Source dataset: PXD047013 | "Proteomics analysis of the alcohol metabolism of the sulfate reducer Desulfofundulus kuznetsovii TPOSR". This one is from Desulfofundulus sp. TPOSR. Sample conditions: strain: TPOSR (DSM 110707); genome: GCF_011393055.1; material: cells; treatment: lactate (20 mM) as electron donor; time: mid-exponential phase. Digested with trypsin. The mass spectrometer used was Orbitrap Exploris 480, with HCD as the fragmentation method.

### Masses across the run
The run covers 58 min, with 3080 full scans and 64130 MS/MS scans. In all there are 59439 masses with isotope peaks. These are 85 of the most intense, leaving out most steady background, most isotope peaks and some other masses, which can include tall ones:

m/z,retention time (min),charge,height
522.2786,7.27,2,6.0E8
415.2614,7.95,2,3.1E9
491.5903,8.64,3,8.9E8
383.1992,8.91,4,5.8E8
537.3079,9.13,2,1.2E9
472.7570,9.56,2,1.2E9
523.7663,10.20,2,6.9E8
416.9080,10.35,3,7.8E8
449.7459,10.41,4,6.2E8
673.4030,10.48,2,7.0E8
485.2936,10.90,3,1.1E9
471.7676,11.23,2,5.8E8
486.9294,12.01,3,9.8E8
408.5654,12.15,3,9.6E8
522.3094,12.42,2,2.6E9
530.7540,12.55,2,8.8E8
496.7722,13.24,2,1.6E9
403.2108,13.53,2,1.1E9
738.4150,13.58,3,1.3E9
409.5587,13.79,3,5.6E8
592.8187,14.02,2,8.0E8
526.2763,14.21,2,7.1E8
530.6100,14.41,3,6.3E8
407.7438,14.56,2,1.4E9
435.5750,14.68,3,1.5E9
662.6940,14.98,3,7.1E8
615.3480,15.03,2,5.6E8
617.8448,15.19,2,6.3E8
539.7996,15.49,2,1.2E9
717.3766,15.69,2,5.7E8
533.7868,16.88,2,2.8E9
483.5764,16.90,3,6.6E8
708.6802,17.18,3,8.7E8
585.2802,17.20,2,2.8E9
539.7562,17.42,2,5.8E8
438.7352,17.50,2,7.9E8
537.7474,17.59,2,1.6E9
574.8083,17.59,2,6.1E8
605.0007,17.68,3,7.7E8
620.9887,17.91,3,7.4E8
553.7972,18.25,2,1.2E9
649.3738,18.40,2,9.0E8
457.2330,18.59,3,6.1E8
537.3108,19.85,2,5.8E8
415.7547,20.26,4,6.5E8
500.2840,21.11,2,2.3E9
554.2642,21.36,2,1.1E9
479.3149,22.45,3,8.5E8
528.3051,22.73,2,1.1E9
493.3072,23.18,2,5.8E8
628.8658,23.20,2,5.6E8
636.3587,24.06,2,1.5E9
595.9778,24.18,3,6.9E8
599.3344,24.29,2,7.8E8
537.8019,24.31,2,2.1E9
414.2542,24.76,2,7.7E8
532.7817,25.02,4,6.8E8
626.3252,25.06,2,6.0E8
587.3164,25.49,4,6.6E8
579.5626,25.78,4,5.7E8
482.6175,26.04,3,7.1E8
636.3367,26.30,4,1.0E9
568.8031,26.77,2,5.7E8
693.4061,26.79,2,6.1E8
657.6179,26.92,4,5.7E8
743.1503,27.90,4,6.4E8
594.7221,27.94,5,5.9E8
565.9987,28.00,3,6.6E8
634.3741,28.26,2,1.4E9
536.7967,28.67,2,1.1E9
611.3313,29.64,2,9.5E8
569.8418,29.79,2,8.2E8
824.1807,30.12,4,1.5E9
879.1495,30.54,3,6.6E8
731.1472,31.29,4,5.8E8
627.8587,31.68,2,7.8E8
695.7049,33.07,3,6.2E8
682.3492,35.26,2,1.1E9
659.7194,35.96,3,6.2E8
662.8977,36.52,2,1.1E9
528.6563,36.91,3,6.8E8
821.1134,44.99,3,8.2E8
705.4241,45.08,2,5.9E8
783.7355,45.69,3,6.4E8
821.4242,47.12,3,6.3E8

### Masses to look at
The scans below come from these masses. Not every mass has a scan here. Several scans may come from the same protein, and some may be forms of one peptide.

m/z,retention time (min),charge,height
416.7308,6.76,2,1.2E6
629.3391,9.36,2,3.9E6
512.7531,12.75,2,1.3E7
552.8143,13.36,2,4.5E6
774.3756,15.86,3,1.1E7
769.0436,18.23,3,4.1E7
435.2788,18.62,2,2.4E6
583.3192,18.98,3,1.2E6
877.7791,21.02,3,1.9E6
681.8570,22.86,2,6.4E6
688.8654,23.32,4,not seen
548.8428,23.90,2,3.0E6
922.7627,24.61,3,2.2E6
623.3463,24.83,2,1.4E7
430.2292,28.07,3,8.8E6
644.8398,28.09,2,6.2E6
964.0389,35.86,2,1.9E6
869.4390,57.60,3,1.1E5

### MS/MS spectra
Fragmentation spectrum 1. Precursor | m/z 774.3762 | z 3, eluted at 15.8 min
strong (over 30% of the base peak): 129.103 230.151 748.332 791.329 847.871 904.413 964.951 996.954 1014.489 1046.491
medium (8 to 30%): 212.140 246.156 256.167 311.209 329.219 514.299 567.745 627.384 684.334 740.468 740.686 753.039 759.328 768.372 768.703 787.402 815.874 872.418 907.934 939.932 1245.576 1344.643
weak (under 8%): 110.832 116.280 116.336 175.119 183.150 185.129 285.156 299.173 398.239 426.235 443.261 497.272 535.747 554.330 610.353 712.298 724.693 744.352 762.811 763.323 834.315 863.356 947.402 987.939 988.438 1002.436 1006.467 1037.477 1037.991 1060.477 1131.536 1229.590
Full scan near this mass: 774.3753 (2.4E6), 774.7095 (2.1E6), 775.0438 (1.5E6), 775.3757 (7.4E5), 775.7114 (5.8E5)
Plausible peptides:
1) TKVNALIGTSSDRDDPEM[Oxidation]EAR [99%]
Protein: Phosphomethylpyrimidine synthase (SAMN02745219_03345, A0A1M6M783, Desulfofundulus thermosubterraneus)
Identified fragments:
* 175.12 = y1
* 185.13 = int(AL)
* 212.14 = b2-H2O
* 230.15 = b2
* 246.16 = y2
* 285.16 = int(VNA)
* 299.17 = int(NAL)
* 311.21 = b3-H2O
* 329.22 = b3
* 398.24 = int(VNAL)
* 426.24 = b4-NH3
* 443.26 = b4
* 497.27 = b5-NH3
* 514.30 = b5
* 535.75 = y9-CH4SO²⁺
* 567.75 = y9²⁺
* 610.35 = b6-NH3
* 627.38 = b6
* 684.33 = y6-CH4SO
* 712.30 = y12²⁺
* 740.47 = b7
* 748.33 = y6
* 753.04 = precursor-CH4SO³⁺
* 759.33 = y14-CH4SO²⁺
* 762.81 = y13²⁺
* 768.37 = precursor-H2O³⁺
* 768.70 = precursor-NH3³⁺
* 787.40 = b15²⁺
* 791.33 = y14²⁺
* 815.87 = y15-CH4SO²⁺
* 847.87 = y15²⁺
* 863.36 = y7
* 872.42 = y16-CH4SO²⁺
* 904.41 = y16²⁺
* 907.93 = y17-CH4SO²⁺
* 939.93 = y17²⁺
* 964.95 = b18-H2O²⁺
* 987.94 = y18-H2O²⁺
* 988.44 = y18-NH3²⁺
* 996.95 = y18²⁺
* 1014.49 = y19-CH4SO²⁺
* 1037.48 = y19-H2O²⁺
* 1046.49 = y19²⁺

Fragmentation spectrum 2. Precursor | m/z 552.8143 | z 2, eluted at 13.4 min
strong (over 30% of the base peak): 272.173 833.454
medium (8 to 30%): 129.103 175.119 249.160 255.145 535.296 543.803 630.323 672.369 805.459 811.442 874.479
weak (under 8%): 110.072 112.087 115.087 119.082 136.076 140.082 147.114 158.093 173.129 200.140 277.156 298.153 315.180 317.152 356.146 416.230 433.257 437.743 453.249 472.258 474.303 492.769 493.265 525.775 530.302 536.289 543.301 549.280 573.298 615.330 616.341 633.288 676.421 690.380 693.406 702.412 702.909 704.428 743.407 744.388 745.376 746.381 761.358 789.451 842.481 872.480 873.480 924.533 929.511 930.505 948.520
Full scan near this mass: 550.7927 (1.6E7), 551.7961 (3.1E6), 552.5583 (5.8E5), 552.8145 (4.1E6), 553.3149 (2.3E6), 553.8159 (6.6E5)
Plausible peptides:
1) TGRVTDIVSR via the M+1 peak [99%]
Protein: Phosphomethylpyrimidine synthase (SAMN02745219_03345, A0A1M6M783, Desulfofundulus thermosubterraneus)
Identified fragments:
* 112.09 = Imm-R-NH3
* 158.09 = y1-NH3
* 175.12 = y1
* 298.15 = b3-NH3
* 315.18 = b3
* 474.30 = y4
* 543.80 = precursor-NH3²⁺
* 630.32 = b6
* 672.37 = y6-H2O
* 690.38 = y6
* 743.41 = b7
* 789.45 = y7
* 842.48 = b8
* 929.51 = b9

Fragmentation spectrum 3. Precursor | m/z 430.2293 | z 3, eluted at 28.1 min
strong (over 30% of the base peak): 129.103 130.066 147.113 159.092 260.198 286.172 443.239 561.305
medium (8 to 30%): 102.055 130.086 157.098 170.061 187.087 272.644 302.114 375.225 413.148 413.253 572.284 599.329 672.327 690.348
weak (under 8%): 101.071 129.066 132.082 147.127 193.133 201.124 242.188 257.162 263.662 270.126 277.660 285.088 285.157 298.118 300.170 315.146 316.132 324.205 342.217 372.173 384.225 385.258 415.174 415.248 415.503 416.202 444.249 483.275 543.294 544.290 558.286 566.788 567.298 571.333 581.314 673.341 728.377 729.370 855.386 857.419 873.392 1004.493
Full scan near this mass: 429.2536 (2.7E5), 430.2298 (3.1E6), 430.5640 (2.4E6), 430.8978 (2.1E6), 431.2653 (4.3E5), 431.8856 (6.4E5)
Plausible peptides:
1) GVKGAWEWDLK [99%]
Protein: Phosphomethylpyrimidine synthase (SAMN02745219_03345, A0A1M6M783, Desulfofundulus thermosubterraneus)
Identified fragments:
* 101.07 = int(GA-CO)
* 102.06 = Imm-E
* 129.07 = int(GA)
* 129.10 = a2
* 130.09 = y1-NH3
* 147.11 = y1
* 157.10 = b2
* 159.09 = Imm-W
* 242.19 = y2-H2O
* 257.16 = int(KGA)
* 260.20 = y2
* 272.64 = y4-NH3²⁺
* 298.12 = int(WE-H2O)
* 300.17 = b6²⁺
* 302.11 = int(WD)
* 315.15 = int(GAW)
* 316.13 = int(WE)
* 324.21 = b4-H2O
* 342.22 = b4
* 375.23 = y3
* 385.26 = a5
* 413.25 = b5
* 443.24 = int(KGAW)
* 543.29 = y4-H2O
* 558.29 = y9-NH3²⁺
* 561.31 = y4
* 571.33 = a6
* 599.33 = b6
* 690.35 = y5
* 728.38 = b7
* 1004.49 = y8

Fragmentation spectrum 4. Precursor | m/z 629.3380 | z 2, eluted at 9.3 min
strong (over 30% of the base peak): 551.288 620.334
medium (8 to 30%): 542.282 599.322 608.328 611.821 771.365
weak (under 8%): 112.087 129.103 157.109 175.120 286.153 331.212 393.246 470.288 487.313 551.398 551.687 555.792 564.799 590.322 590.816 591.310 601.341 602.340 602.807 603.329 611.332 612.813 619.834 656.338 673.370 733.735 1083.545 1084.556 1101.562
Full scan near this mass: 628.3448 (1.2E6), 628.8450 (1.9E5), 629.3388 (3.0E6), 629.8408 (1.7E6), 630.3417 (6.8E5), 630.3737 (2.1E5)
Plausible peptides:
1) REQLEDRVGR [99%]
Protein: Protein-arginine kinase (mcsB, A0A1M6JZ25, Desulfofundulus thermosubterraneus)
Identified fragments:
* 112.09 = Imm-R-NH3
* 157.11 = y1-H2O
* 175.12 = y1
* 286.15 = b2
* 331.21 = y3
* 470.29 = y4-NH3
* 487.31 = y4
* 542.28 = b9²⁺
* 551.29 = y9²⁺
* 602.34 = y5
* 620.33 = precursor-H2O²⁺
* 656.34 = b5
* 771.37 = b6
* 1083.55 = b9
* 1084.56 = y9-NH3
* 1101.56 = y9

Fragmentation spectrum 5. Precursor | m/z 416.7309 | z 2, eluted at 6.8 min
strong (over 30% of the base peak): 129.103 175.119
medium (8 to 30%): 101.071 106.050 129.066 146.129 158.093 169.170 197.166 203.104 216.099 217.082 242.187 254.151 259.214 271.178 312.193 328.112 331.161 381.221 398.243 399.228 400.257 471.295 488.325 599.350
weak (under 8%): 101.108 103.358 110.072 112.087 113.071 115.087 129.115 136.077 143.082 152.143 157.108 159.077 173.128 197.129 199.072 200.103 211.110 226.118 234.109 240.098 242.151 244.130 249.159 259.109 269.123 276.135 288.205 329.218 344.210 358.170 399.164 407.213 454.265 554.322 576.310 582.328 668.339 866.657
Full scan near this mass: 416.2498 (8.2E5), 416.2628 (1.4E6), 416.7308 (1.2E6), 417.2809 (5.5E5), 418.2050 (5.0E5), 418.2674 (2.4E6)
Plausible peptides:
1) KLSAAQQS [90%]
Protein: Protein-arginine kinase (mcsB, A0A1M6JZ25, Desulfofundulus thermosubterraneus)
Identified fragments:
* 101.07 = Imm-Q
* 101.11 = a1
* 106.05 = y1
* 216.10 = y2-H2O
* 217.08 = y2-NH3
* 234.11 = y2
* 242.19 = b2
* 312.19 = b3-NH3
* 329.22 = b3
* 358.17 = int(SAAQ)
* 400.26 = b4
* 454.27 = b5-NH3
* 471.30 = b5
* 582.33 = b6-NH3
* 599.35 = b6

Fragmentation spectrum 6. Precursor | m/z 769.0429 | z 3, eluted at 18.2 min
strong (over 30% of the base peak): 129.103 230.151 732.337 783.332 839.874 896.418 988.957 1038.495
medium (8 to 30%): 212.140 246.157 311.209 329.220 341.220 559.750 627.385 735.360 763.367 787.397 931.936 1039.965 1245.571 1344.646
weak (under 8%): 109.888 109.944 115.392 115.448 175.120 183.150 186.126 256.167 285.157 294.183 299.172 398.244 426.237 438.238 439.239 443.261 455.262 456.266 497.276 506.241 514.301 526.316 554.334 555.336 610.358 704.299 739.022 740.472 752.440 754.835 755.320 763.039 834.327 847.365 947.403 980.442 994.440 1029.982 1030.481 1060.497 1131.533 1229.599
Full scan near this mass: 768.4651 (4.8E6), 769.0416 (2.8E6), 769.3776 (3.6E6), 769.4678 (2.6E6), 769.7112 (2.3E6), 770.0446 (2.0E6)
Compared with scan 1, the neutral mass is about 16.00 Da lighter. The peaks in common include that scan's b3, b4, b5, b6, b7, b15²⁺, y1 and y2. Shifted by that mass, divided by the ion's charge: scan 1's y6 to 732.34, y7 to 847.37, y9²⁺ to 559.75, y12²⁺ to 704.30, y14²⁺ to 783.33.
Plausible peptides:
1) TKVNALIGTSSDRDDPEMEAR [99%]
Protein: Phosphomethylpyrimidine synthase (SAMN02745219_03345, A0A1M6M783, Desulfofundulus thermosubterraneus)
Identified fragments:
* 175.12 = y1
* 212.14 = b2-H2O
* 230.15 = b2
* 246.16 = y2
* 285.16 = int(VNA)
* 299.17 = int(NAL)
* 311.21 = b3-H2O
* 329.22 = b3
* 398.24 = int(VNAL)
* 426.24 = b4-NH3
* 443.26 = b4
* 497.28 = b5-NH3
* 506.24 = y4
* 514.30 = b5
* 559.75 = y9²⁺
* 610.36 = b6-NH3
* 627.39 = b6
* 704.30 = y12²⁺
* 732.34 = y6
* 735.36 = y20³⁺
* 740.47 = b7
* 763.04 = precursor-H2O³⁺
* 763.37 = precursor-NH3³⁺
* 783.33 = y14²⁺
* 787.40 = b15²⁺
* 839.87 = y15²⁺
* 847.37 = y7
* 896.42 = y16²⁺
* 931.94 = y17²⁺
* 980.44 = y18-NH3²⁺
* 988.96 = y18²⁺
* 1029.98 = y19-NH3²⁺
* 1030.48 = b19²⁺
* 1038.50 = y19²⁺

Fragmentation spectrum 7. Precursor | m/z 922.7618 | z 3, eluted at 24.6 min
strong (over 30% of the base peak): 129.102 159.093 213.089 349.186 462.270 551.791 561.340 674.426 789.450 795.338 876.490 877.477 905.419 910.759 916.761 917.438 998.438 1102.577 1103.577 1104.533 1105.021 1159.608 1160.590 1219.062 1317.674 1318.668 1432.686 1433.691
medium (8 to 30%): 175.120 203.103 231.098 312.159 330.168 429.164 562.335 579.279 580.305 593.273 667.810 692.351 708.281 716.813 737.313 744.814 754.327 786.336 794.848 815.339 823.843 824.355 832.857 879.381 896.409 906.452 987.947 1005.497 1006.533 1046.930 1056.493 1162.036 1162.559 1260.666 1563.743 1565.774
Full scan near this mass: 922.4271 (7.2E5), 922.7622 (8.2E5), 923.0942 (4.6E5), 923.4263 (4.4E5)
Plausible peptides: unidentified

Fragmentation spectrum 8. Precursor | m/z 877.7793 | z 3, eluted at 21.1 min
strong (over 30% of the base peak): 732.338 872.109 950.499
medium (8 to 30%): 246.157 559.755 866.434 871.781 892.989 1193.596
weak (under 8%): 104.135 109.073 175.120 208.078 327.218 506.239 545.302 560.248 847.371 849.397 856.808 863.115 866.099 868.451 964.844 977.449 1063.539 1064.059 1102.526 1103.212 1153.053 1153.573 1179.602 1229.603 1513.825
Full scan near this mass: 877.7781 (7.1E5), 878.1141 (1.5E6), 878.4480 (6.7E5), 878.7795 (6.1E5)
Against scan 6, this peptide measures about 326.21 Da heavier. The peaks in common include scan 6's y1, y2, y4, y6, y7 and y9²⁺. Moved by the same mass, divided by the ion's charge: that scan's b15²⁺ to 950.50 (b18²⁺ here), b19²⁺ to 1193.60 (b22²⁺ here).
Plausible peptides:
1) GLRTKVNALIGTSSDRDDPEMEAR [90%]
Protein: Phosphomethylpyrimidine synthase (SAMN02745219_03345, A0A1M6M783, Desulfofundulus thermosubterraneus)
Identified fragments:
* 175.12 = y1
* 246.16 = y2
* 327.22 = b3
* 506.24 = y4
* 559.76 = y9²⁺
* 732.34 = y6
* 847.37 = y7
* 871.78 = precursor-H2O³⁺
* 872.11 = precursor-NH3³⁺
* 892.99 = b17²⁺
* 950.50 = b18²⁺
* 1063.54 = b20²⁺
* 1102.53 = y20²⁺
* 1153.05 = y21²⁺
* 1193.60 = b22²⁺
* 1513.83 = b15

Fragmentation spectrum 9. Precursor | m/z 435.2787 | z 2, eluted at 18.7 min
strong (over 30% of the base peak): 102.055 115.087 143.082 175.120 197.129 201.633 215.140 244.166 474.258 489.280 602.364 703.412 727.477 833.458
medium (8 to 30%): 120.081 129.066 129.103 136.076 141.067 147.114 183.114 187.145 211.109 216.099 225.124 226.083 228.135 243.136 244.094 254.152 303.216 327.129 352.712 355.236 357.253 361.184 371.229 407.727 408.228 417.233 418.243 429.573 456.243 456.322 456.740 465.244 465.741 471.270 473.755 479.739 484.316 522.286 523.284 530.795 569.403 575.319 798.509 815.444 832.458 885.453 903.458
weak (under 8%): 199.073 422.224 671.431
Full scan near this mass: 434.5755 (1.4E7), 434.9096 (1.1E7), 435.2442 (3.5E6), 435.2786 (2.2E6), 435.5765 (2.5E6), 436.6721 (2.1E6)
Plausible peptides:
1) AAGTIVIPK [99%]
Protein: Phosphomethylpyrimidine synthase (SAMN02745219_03345, A0A1M6M783, Desulfofundulus thermosubterraneus)
Identified fragments:
* 115.09 = a2
* 129.10 = y1-H2O
* 143.08 = b2
* 147.11 = y1
* 244.17 = y2
* 355.24 = y7-H2O²⁺
* 357.25 = y3
* 456.32 = y4
* 569.40 = y5
* 727.48 = y7
* 798.51 = y8

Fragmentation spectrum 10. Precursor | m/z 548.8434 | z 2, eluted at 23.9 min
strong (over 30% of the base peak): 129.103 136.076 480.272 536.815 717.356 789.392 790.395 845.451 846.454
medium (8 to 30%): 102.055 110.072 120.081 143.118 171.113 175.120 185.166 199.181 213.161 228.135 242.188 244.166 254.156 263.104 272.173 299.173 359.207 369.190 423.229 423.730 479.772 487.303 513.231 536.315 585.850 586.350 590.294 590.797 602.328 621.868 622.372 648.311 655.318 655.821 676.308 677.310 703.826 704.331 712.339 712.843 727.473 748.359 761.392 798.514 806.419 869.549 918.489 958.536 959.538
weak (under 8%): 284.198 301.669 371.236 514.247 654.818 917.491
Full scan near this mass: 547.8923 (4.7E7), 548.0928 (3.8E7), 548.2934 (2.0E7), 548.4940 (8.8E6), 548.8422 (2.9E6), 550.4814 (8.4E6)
Compared with scan 9, the neutral mass is about 227.13 Da heavier. Shared peaks include scan 9's y2, y7 and y8.
Plausible peptides:
1) AGVAAGTIVIPK [90%]
Protein: Phosphomethylpyrimidine synthase (SAMN02745219_03345, A0A1M6M783, Desulfofundulus thermosubterraneus)
Identified fragments:
* 129.10 = y1-H2O
* 228.14 = b3
* 244.17 = y2
* 299.17 = b4
* 727.47 = y7
* 798.51 = y8
* 869.55 = y9
Another precursor seems to contribute: RPDGSYIKFDENAAVIIKDDKSPR (5+, m/z 547.69): y1 175.12, y2 272.17, y3 359.21, b3 369.19, y4 487.30, y5 602.33, b6 676.31, y6 717.36, b7 789.39, y7 845.45, b8 917.49, y8 958.54

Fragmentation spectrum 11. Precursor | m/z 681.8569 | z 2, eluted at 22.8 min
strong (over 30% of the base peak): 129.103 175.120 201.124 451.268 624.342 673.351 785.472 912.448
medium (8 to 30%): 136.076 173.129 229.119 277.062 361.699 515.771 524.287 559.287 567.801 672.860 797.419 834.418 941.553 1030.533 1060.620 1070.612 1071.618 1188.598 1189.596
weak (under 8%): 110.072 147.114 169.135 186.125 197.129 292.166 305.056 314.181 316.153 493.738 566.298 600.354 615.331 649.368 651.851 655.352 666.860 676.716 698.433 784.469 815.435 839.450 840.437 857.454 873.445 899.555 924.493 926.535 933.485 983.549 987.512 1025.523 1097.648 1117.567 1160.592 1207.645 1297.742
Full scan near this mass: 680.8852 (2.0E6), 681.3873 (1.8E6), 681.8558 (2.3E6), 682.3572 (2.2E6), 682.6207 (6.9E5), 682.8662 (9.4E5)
Plausible peptides:
1) DLSPVERDIYR [99%]
Protein: Protein-arginine kinase (mcsB, A0A1M6JZ25, Desulfofundulus thermosubterraneus)
Identified fragments:
* 136.08 = Imm-Y
* 169.14 = int(PV-CO)
* 175.12 = y1
* 197.13 = int(PV)
* 201.12 = a2
* 229.12 = b2
* 316.15 = b3
* 361.70 = y5²⁺
* 451.27 = y3
* 515.77 = y8-NH3²⁺
* 524.29 = y8²⁺
* 559.29 = y9-NH3²⁺
* 566.30 = y4
* 567.80 = y9²⁺
* 615.33 = y10-H2O²⁺
* 624.34 = y10²⁺
* 672.86 = precursor-H2O²⁺
* 673.35 = precursor-NH3²⁺
* 797.42 = b7
* 834.42 = y6-NH3
* 912.45 = b8
* 933.49 = y7-NH3
* 1025.52 = b9
* 1030.53 = y8-NH3
* 1117.57 = y9-NH3
* 1188.60 = b10
* 1189.60 = b10 M+1
Another precursor seems to contribute: LDRNGVTTVSSGEIAEGVGVSPAQVRK (4+, m/z 682.37): y1 147.11, b6 655.35, y6 698.43, b8 857.45, y9 941.55, y11 1097.65

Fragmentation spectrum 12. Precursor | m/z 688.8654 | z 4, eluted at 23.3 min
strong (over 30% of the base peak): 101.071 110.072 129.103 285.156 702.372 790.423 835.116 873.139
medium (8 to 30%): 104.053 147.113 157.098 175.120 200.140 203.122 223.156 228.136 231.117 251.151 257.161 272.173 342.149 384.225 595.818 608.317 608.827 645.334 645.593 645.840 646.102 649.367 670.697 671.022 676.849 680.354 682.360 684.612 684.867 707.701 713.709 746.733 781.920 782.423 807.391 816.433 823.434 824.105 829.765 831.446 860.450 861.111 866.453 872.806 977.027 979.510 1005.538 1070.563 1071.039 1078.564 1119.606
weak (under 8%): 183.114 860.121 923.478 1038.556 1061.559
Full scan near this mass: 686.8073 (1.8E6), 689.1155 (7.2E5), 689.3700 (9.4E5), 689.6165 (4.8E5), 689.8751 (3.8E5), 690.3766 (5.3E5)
Plausible peptides:
1) GVQVMVEGPGHVPIHHVETTM[Oxidation]LLQK [99%]
Protein: Phosphomethylpyrimidine synthase (SAMN02745219_03345, A0A1M6M783, Desulfofundulus thermosubterraneus)
Identified fragments:
* 101.07 = Imm-Q
* 104.05 = Imm-M
* 110.07 = Imm-H
* 129.10 = a2
* 147.11 = y1
* 157.10 = b2
* 200.14 = int(VQ-CO)
* 203.12 = int(VM-CO)
* 223.16 = int(IH-CO)
* 228.14 = int(VQ)
* 231.12 = int(VM)
* 251.15 = int(IH)
* 257.16 = a3
* 285.16 = b3
* 384.23 = b4
* 608.32 = y10²⁺
* 670.70 = y18³⁺
* 676.85 = y11²⁺
* 684.61 = precursor-NH3⁴⁺
* 684.87 = precursor-NH3⁴⁺ M+1
* 713.71 = y19³⁺
* 746.73 = y20³⁺
* 781.92 = y13²⁺
* 782.42 = y13²⁺ M+1
* 790.42 = y21³⁺
* 823.43 = y22³⁺
* 831.45 = y14²⁺
* 977.03 = y17²⁺
* 979.51 = y8
* 1005.54 = y18²⁺
* 1061.56 = y9-NH3
* 1078.56 = y9
* 1119.61 = y20²⁺

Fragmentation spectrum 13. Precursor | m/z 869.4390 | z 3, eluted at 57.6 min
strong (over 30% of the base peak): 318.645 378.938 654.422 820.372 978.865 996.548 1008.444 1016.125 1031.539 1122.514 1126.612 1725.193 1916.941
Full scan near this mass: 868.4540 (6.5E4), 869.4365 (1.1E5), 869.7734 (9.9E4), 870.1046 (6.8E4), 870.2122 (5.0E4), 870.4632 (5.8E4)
Plausible peptides:
1) KIEVAISAGADAIMDLSTGGDIDGMR [60%]
Protein: Phosphomethylpyrimidine synthase (SAMN02745219_03345, A0A1M6M783, Desulfofundulus thermosubterraneus), if the peptide is right
Identified fragments:
* 654.42 = b6
* 820.37 = y8
* 1008.44 = y10
* 1126.61 = b12

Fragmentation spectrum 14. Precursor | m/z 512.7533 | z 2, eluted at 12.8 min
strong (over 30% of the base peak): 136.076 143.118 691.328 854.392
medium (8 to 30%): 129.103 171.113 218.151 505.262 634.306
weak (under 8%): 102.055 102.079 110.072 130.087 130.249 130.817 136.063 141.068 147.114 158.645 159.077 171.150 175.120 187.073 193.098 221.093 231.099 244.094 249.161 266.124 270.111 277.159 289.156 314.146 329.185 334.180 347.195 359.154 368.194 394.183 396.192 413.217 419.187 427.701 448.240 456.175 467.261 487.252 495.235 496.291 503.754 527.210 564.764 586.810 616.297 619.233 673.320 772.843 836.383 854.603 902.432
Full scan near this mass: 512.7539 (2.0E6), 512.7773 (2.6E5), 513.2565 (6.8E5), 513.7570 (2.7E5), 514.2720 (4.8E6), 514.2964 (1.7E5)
Plausible peptides:
1) GLYGEGTEAK [99%]
Protein: Protein-arginine kinase (mcsB, A0A1M6JZ25, Desulfofundulus thermosubterraneus)
Identified fragments:
* 102.06 = Imm-E
* 129.10 = y1-H2O
* 130.09 = y1-NH3
* 136.08 = Imm-Y
* 141.07 = int(GT-H2O)
* 143.12 = a2
* 147.11 = y1
* 159.08 = int(GT)
* 171.11 = b2
* 187.07 = int(GE)
* 193.10 = int(YG-CO)
* 218.15 = y2
* 221.09 = int(YG)
* 231.10 = int(TE)
* 244.09 = int(GEG)
* 329.19 = y3-H2O
* 334.18 = b3
* 347.20 = y3
* 419.19 = y8-NH3²⁺
* 427.70 = y8²⁺
* 448.24 = y4
* 487.25 = y5-H2O
* 505.26 = y5
* 616.30 = y6-H2O
* 634.31 = y6
* 673.32 = y7-H2O
* 691.33 = y7
* 836.38 = y8-H2O
* 854.39 = y8

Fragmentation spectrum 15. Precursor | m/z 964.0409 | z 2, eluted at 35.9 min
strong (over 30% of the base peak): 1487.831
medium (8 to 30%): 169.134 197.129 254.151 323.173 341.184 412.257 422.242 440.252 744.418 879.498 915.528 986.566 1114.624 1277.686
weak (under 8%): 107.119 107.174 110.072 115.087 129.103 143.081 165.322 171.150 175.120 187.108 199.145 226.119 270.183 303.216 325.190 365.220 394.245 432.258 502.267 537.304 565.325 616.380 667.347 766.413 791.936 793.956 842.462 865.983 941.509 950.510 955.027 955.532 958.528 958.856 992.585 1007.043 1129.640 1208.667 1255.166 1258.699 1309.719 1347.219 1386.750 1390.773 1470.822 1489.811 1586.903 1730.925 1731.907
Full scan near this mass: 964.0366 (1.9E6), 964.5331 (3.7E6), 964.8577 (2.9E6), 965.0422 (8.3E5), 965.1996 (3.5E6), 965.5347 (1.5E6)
Plausible peptides:
1) PVGSVPIYQAGIEAIEKR [99%]
Protein: Phosphomethylpyrimidine synthase (SAMN02745219_03345, A0A1M6M783, Desulfofundulus thermosubterraneus)
Identified fragments:
* 169.13 = a2
* 175.12 = y1
* 187.11 = int(SV)
* 197.13 = b2
* 254.15 = b3
* 303.22 = y2
* 323.17 = b4-H2O
* 341.18 = b4
* 412.26 = a5
* 422.24 = b5-H2O
* 432.26 = y3
* 440.25 = b5
* 502.27 = int(PIYQ)
* 537.30 = b6
* 616.38 = y5
* 744.42 = y13²⁺
* 793.96 = y14²⁺
* 865.98 = y16²⁺
* 915.53 = y8
* 941.51 = b9
* 955.03 = precursor-H2O²⁺
* 955.53 = precursor-NH3²⁺
* 986.57 = y9
* 1114.62 = y10
* 1277.69 = y11
* 1390.77 = y12
* 1487.83 = y13
* 1586.90 = y14

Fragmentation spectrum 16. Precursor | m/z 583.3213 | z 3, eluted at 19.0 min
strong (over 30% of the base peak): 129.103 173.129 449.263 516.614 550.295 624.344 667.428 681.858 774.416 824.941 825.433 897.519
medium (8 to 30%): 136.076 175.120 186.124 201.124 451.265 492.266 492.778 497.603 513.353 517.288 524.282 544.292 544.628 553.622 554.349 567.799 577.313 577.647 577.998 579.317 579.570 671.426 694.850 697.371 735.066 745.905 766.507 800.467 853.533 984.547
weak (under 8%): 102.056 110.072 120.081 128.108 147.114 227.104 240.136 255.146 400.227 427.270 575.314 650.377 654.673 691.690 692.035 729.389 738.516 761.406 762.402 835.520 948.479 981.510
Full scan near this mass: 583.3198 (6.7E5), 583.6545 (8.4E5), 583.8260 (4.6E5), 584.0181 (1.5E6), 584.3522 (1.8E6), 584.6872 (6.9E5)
Relative to scan 11, this peptide measures about 385.24 Da heavier. Recurring here: scan 11's y1, y3, y8²⁺, y9²⁺ and y10²⁺.
Plausible peptides:
1) VTGKDLSPVERDIYR [99%]
Protein: Protein-arginine kinase (mcsB, A0A1M6JZ25, Desulfofundulus thermosubterraneus)
Identified fragments:
* 102.06 = Imm-E
* 136.08 = Imm-Y
* 173.13 = a2
* 175.12 = y1
* 186.12 = int(GK)
* 201.12 = b2
* 240.14 = b3-H2O
* 449.26 = b9²⁺
* 451.27 = y3
* 497.60 = y12³⁺
* 516.61 = y13³⁺
* 524.28 = y8²⁺
* 550.30 = y14³⁺
* 567.80 = y9²⁺
* 577.31 = precursor-H2O³⁺
* 577.65 = precursor-NH3³⁺
* 624.34 = y10²⁺
* 681.86 = y11²⁺
* 697.37 = b13-NH3²⁺
* 745.91 = y12²⁺
* 774.42 = y13²⁺
* 824.94 = y14²⁺

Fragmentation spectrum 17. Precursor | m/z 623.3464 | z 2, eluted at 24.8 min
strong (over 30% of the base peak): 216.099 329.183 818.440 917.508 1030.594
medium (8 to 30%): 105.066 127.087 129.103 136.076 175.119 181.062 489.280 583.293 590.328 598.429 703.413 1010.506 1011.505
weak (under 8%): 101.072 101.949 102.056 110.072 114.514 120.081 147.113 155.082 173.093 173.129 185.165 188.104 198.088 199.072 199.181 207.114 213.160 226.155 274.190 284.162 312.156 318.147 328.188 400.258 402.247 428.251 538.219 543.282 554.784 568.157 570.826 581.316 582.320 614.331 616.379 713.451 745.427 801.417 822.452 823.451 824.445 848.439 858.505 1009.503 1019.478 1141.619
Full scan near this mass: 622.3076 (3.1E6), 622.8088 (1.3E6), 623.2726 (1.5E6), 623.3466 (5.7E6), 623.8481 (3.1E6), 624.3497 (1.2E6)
Plausible peptides:
1) SQLVDITSQVR [99%]
Protein: Secondary thiamine-phosphate synthase enzyme (SAMN02745219_03077, A0A1M6L7W2, Desulfofundulus thermosubterraneus)
Identified fragments:
* 101.07 = Imm-Q
* 175.12 = y1
* 185.17 = int(LV-CO)
* 188.10 = a2
* 198.09 = b2-H2O
* 199.07 = b2-NH3
* 213.16 = int(LV)
* 216.10 = b2
* 274.19 = y2
* 312.16 = b3-NH3
* 328.19 = int(LVD)
* 329.18 = b3
* 400.26 = a4
* 402.25 = y3
* 428.25 = b4
* 489.28 = y4
* 543.28 = b5
* 570.83 = y10-H2O²⁺
* 590.33 = y5
* 703.41 = y6
* 801.42 = y7-NH3
* 818.44 = y7
* 917.51 = y8
* 1030.59 = y9
* 1141.62 = y10-NH3

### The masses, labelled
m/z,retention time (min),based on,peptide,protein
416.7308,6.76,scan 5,KLSAAQQS,mcsB
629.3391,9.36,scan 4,REQLEDRVGR,mcsB
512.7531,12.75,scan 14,GLYGEGTEAK,mcsB
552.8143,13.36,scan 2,TGRVTDIVSR via the M+1 peak,Phosphomethylpyrimidine synthase (A0A1M6M783)
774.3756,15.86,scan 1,TKVNALIGTSSDRDDPEM[Oxidation]EAR,Phosphomethylpyrimidine synthase (A0A1M6M783)
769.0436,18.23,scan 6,TKVNALIGTSSDRDDPEMEAR,Phosphomethylpyrimidine synthase (A0A1M6M783)
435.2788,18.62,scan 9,AAGTIVIPK,Phosphomethylpyrimidine synthase (A0A1M6M783)
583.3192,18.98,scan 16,VTGKDLSPVERDIYR,mcsB
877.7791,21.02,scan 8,GLRTKVNALIGTSSDRDDPEMEAR,Phosphomethylpyrimidine synthase (A0A1M6M783)
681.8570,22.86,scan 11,DLSPVERDIYR,mcsB
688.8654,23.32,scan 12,GVQVMVEGPGHVPIHHVETTM[Oxidation]LLQK,Phosphomethylpyrimidine synthase (A0A1M6M783)
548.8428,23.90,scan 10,AGVAAGTIVIPK,Phosphomethylpyrimidine synthase (A0A1M6M783)
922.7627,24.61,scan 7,unassigned,-
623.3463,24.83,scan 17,SQLVDITSQVR,Secondary thiamine-phosphate synthase enzyme (A0A1M6L7W2)
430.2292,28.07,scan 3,GVKGAWEWDLK,Phosphomethylpyrimidine synthase (A0A1M6M783)
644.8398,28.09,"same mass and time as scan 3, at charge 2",GVKGAWEWDLK,Phosphomethylpyrimidine synthase (A0A1M6M783)
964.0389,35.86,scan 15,PVGSVPIYQAGIEAIEKR,Phosphomethylpyrimidine synthase (A0A1M6M783)
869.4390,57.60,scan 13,KIEVAISAGADAIMDLSTGGDIDGMR (uncertain),"Phosphomethylpyrimidine synthase (A0A1M6M783), if the peptide is right"

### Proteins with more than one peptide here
- Scans 1, 2, 3, 6, 8, 9, 10, 12 and 15: 8 peptides of Phosphomethylpyrimidine synthase (SAMN02745219_03345, A0A1M6M783, Desulfofundulus thermosubterraneus). These scans cover residues 32-43, 58-81, 117-134, 177-186, 259-283 and 361-371 of its 424 residues. Scan 13 may belong here too.
- Scans 4, 5, 11, 14 and 16: 5 peptides of Protein-arginine kinase (mcsB, A0A1M6JZ25, Desulfofundulus thermosubterraneus). These scans cover residues 210-219, 265-274, 329-343 and 350-357 of its 357 residues.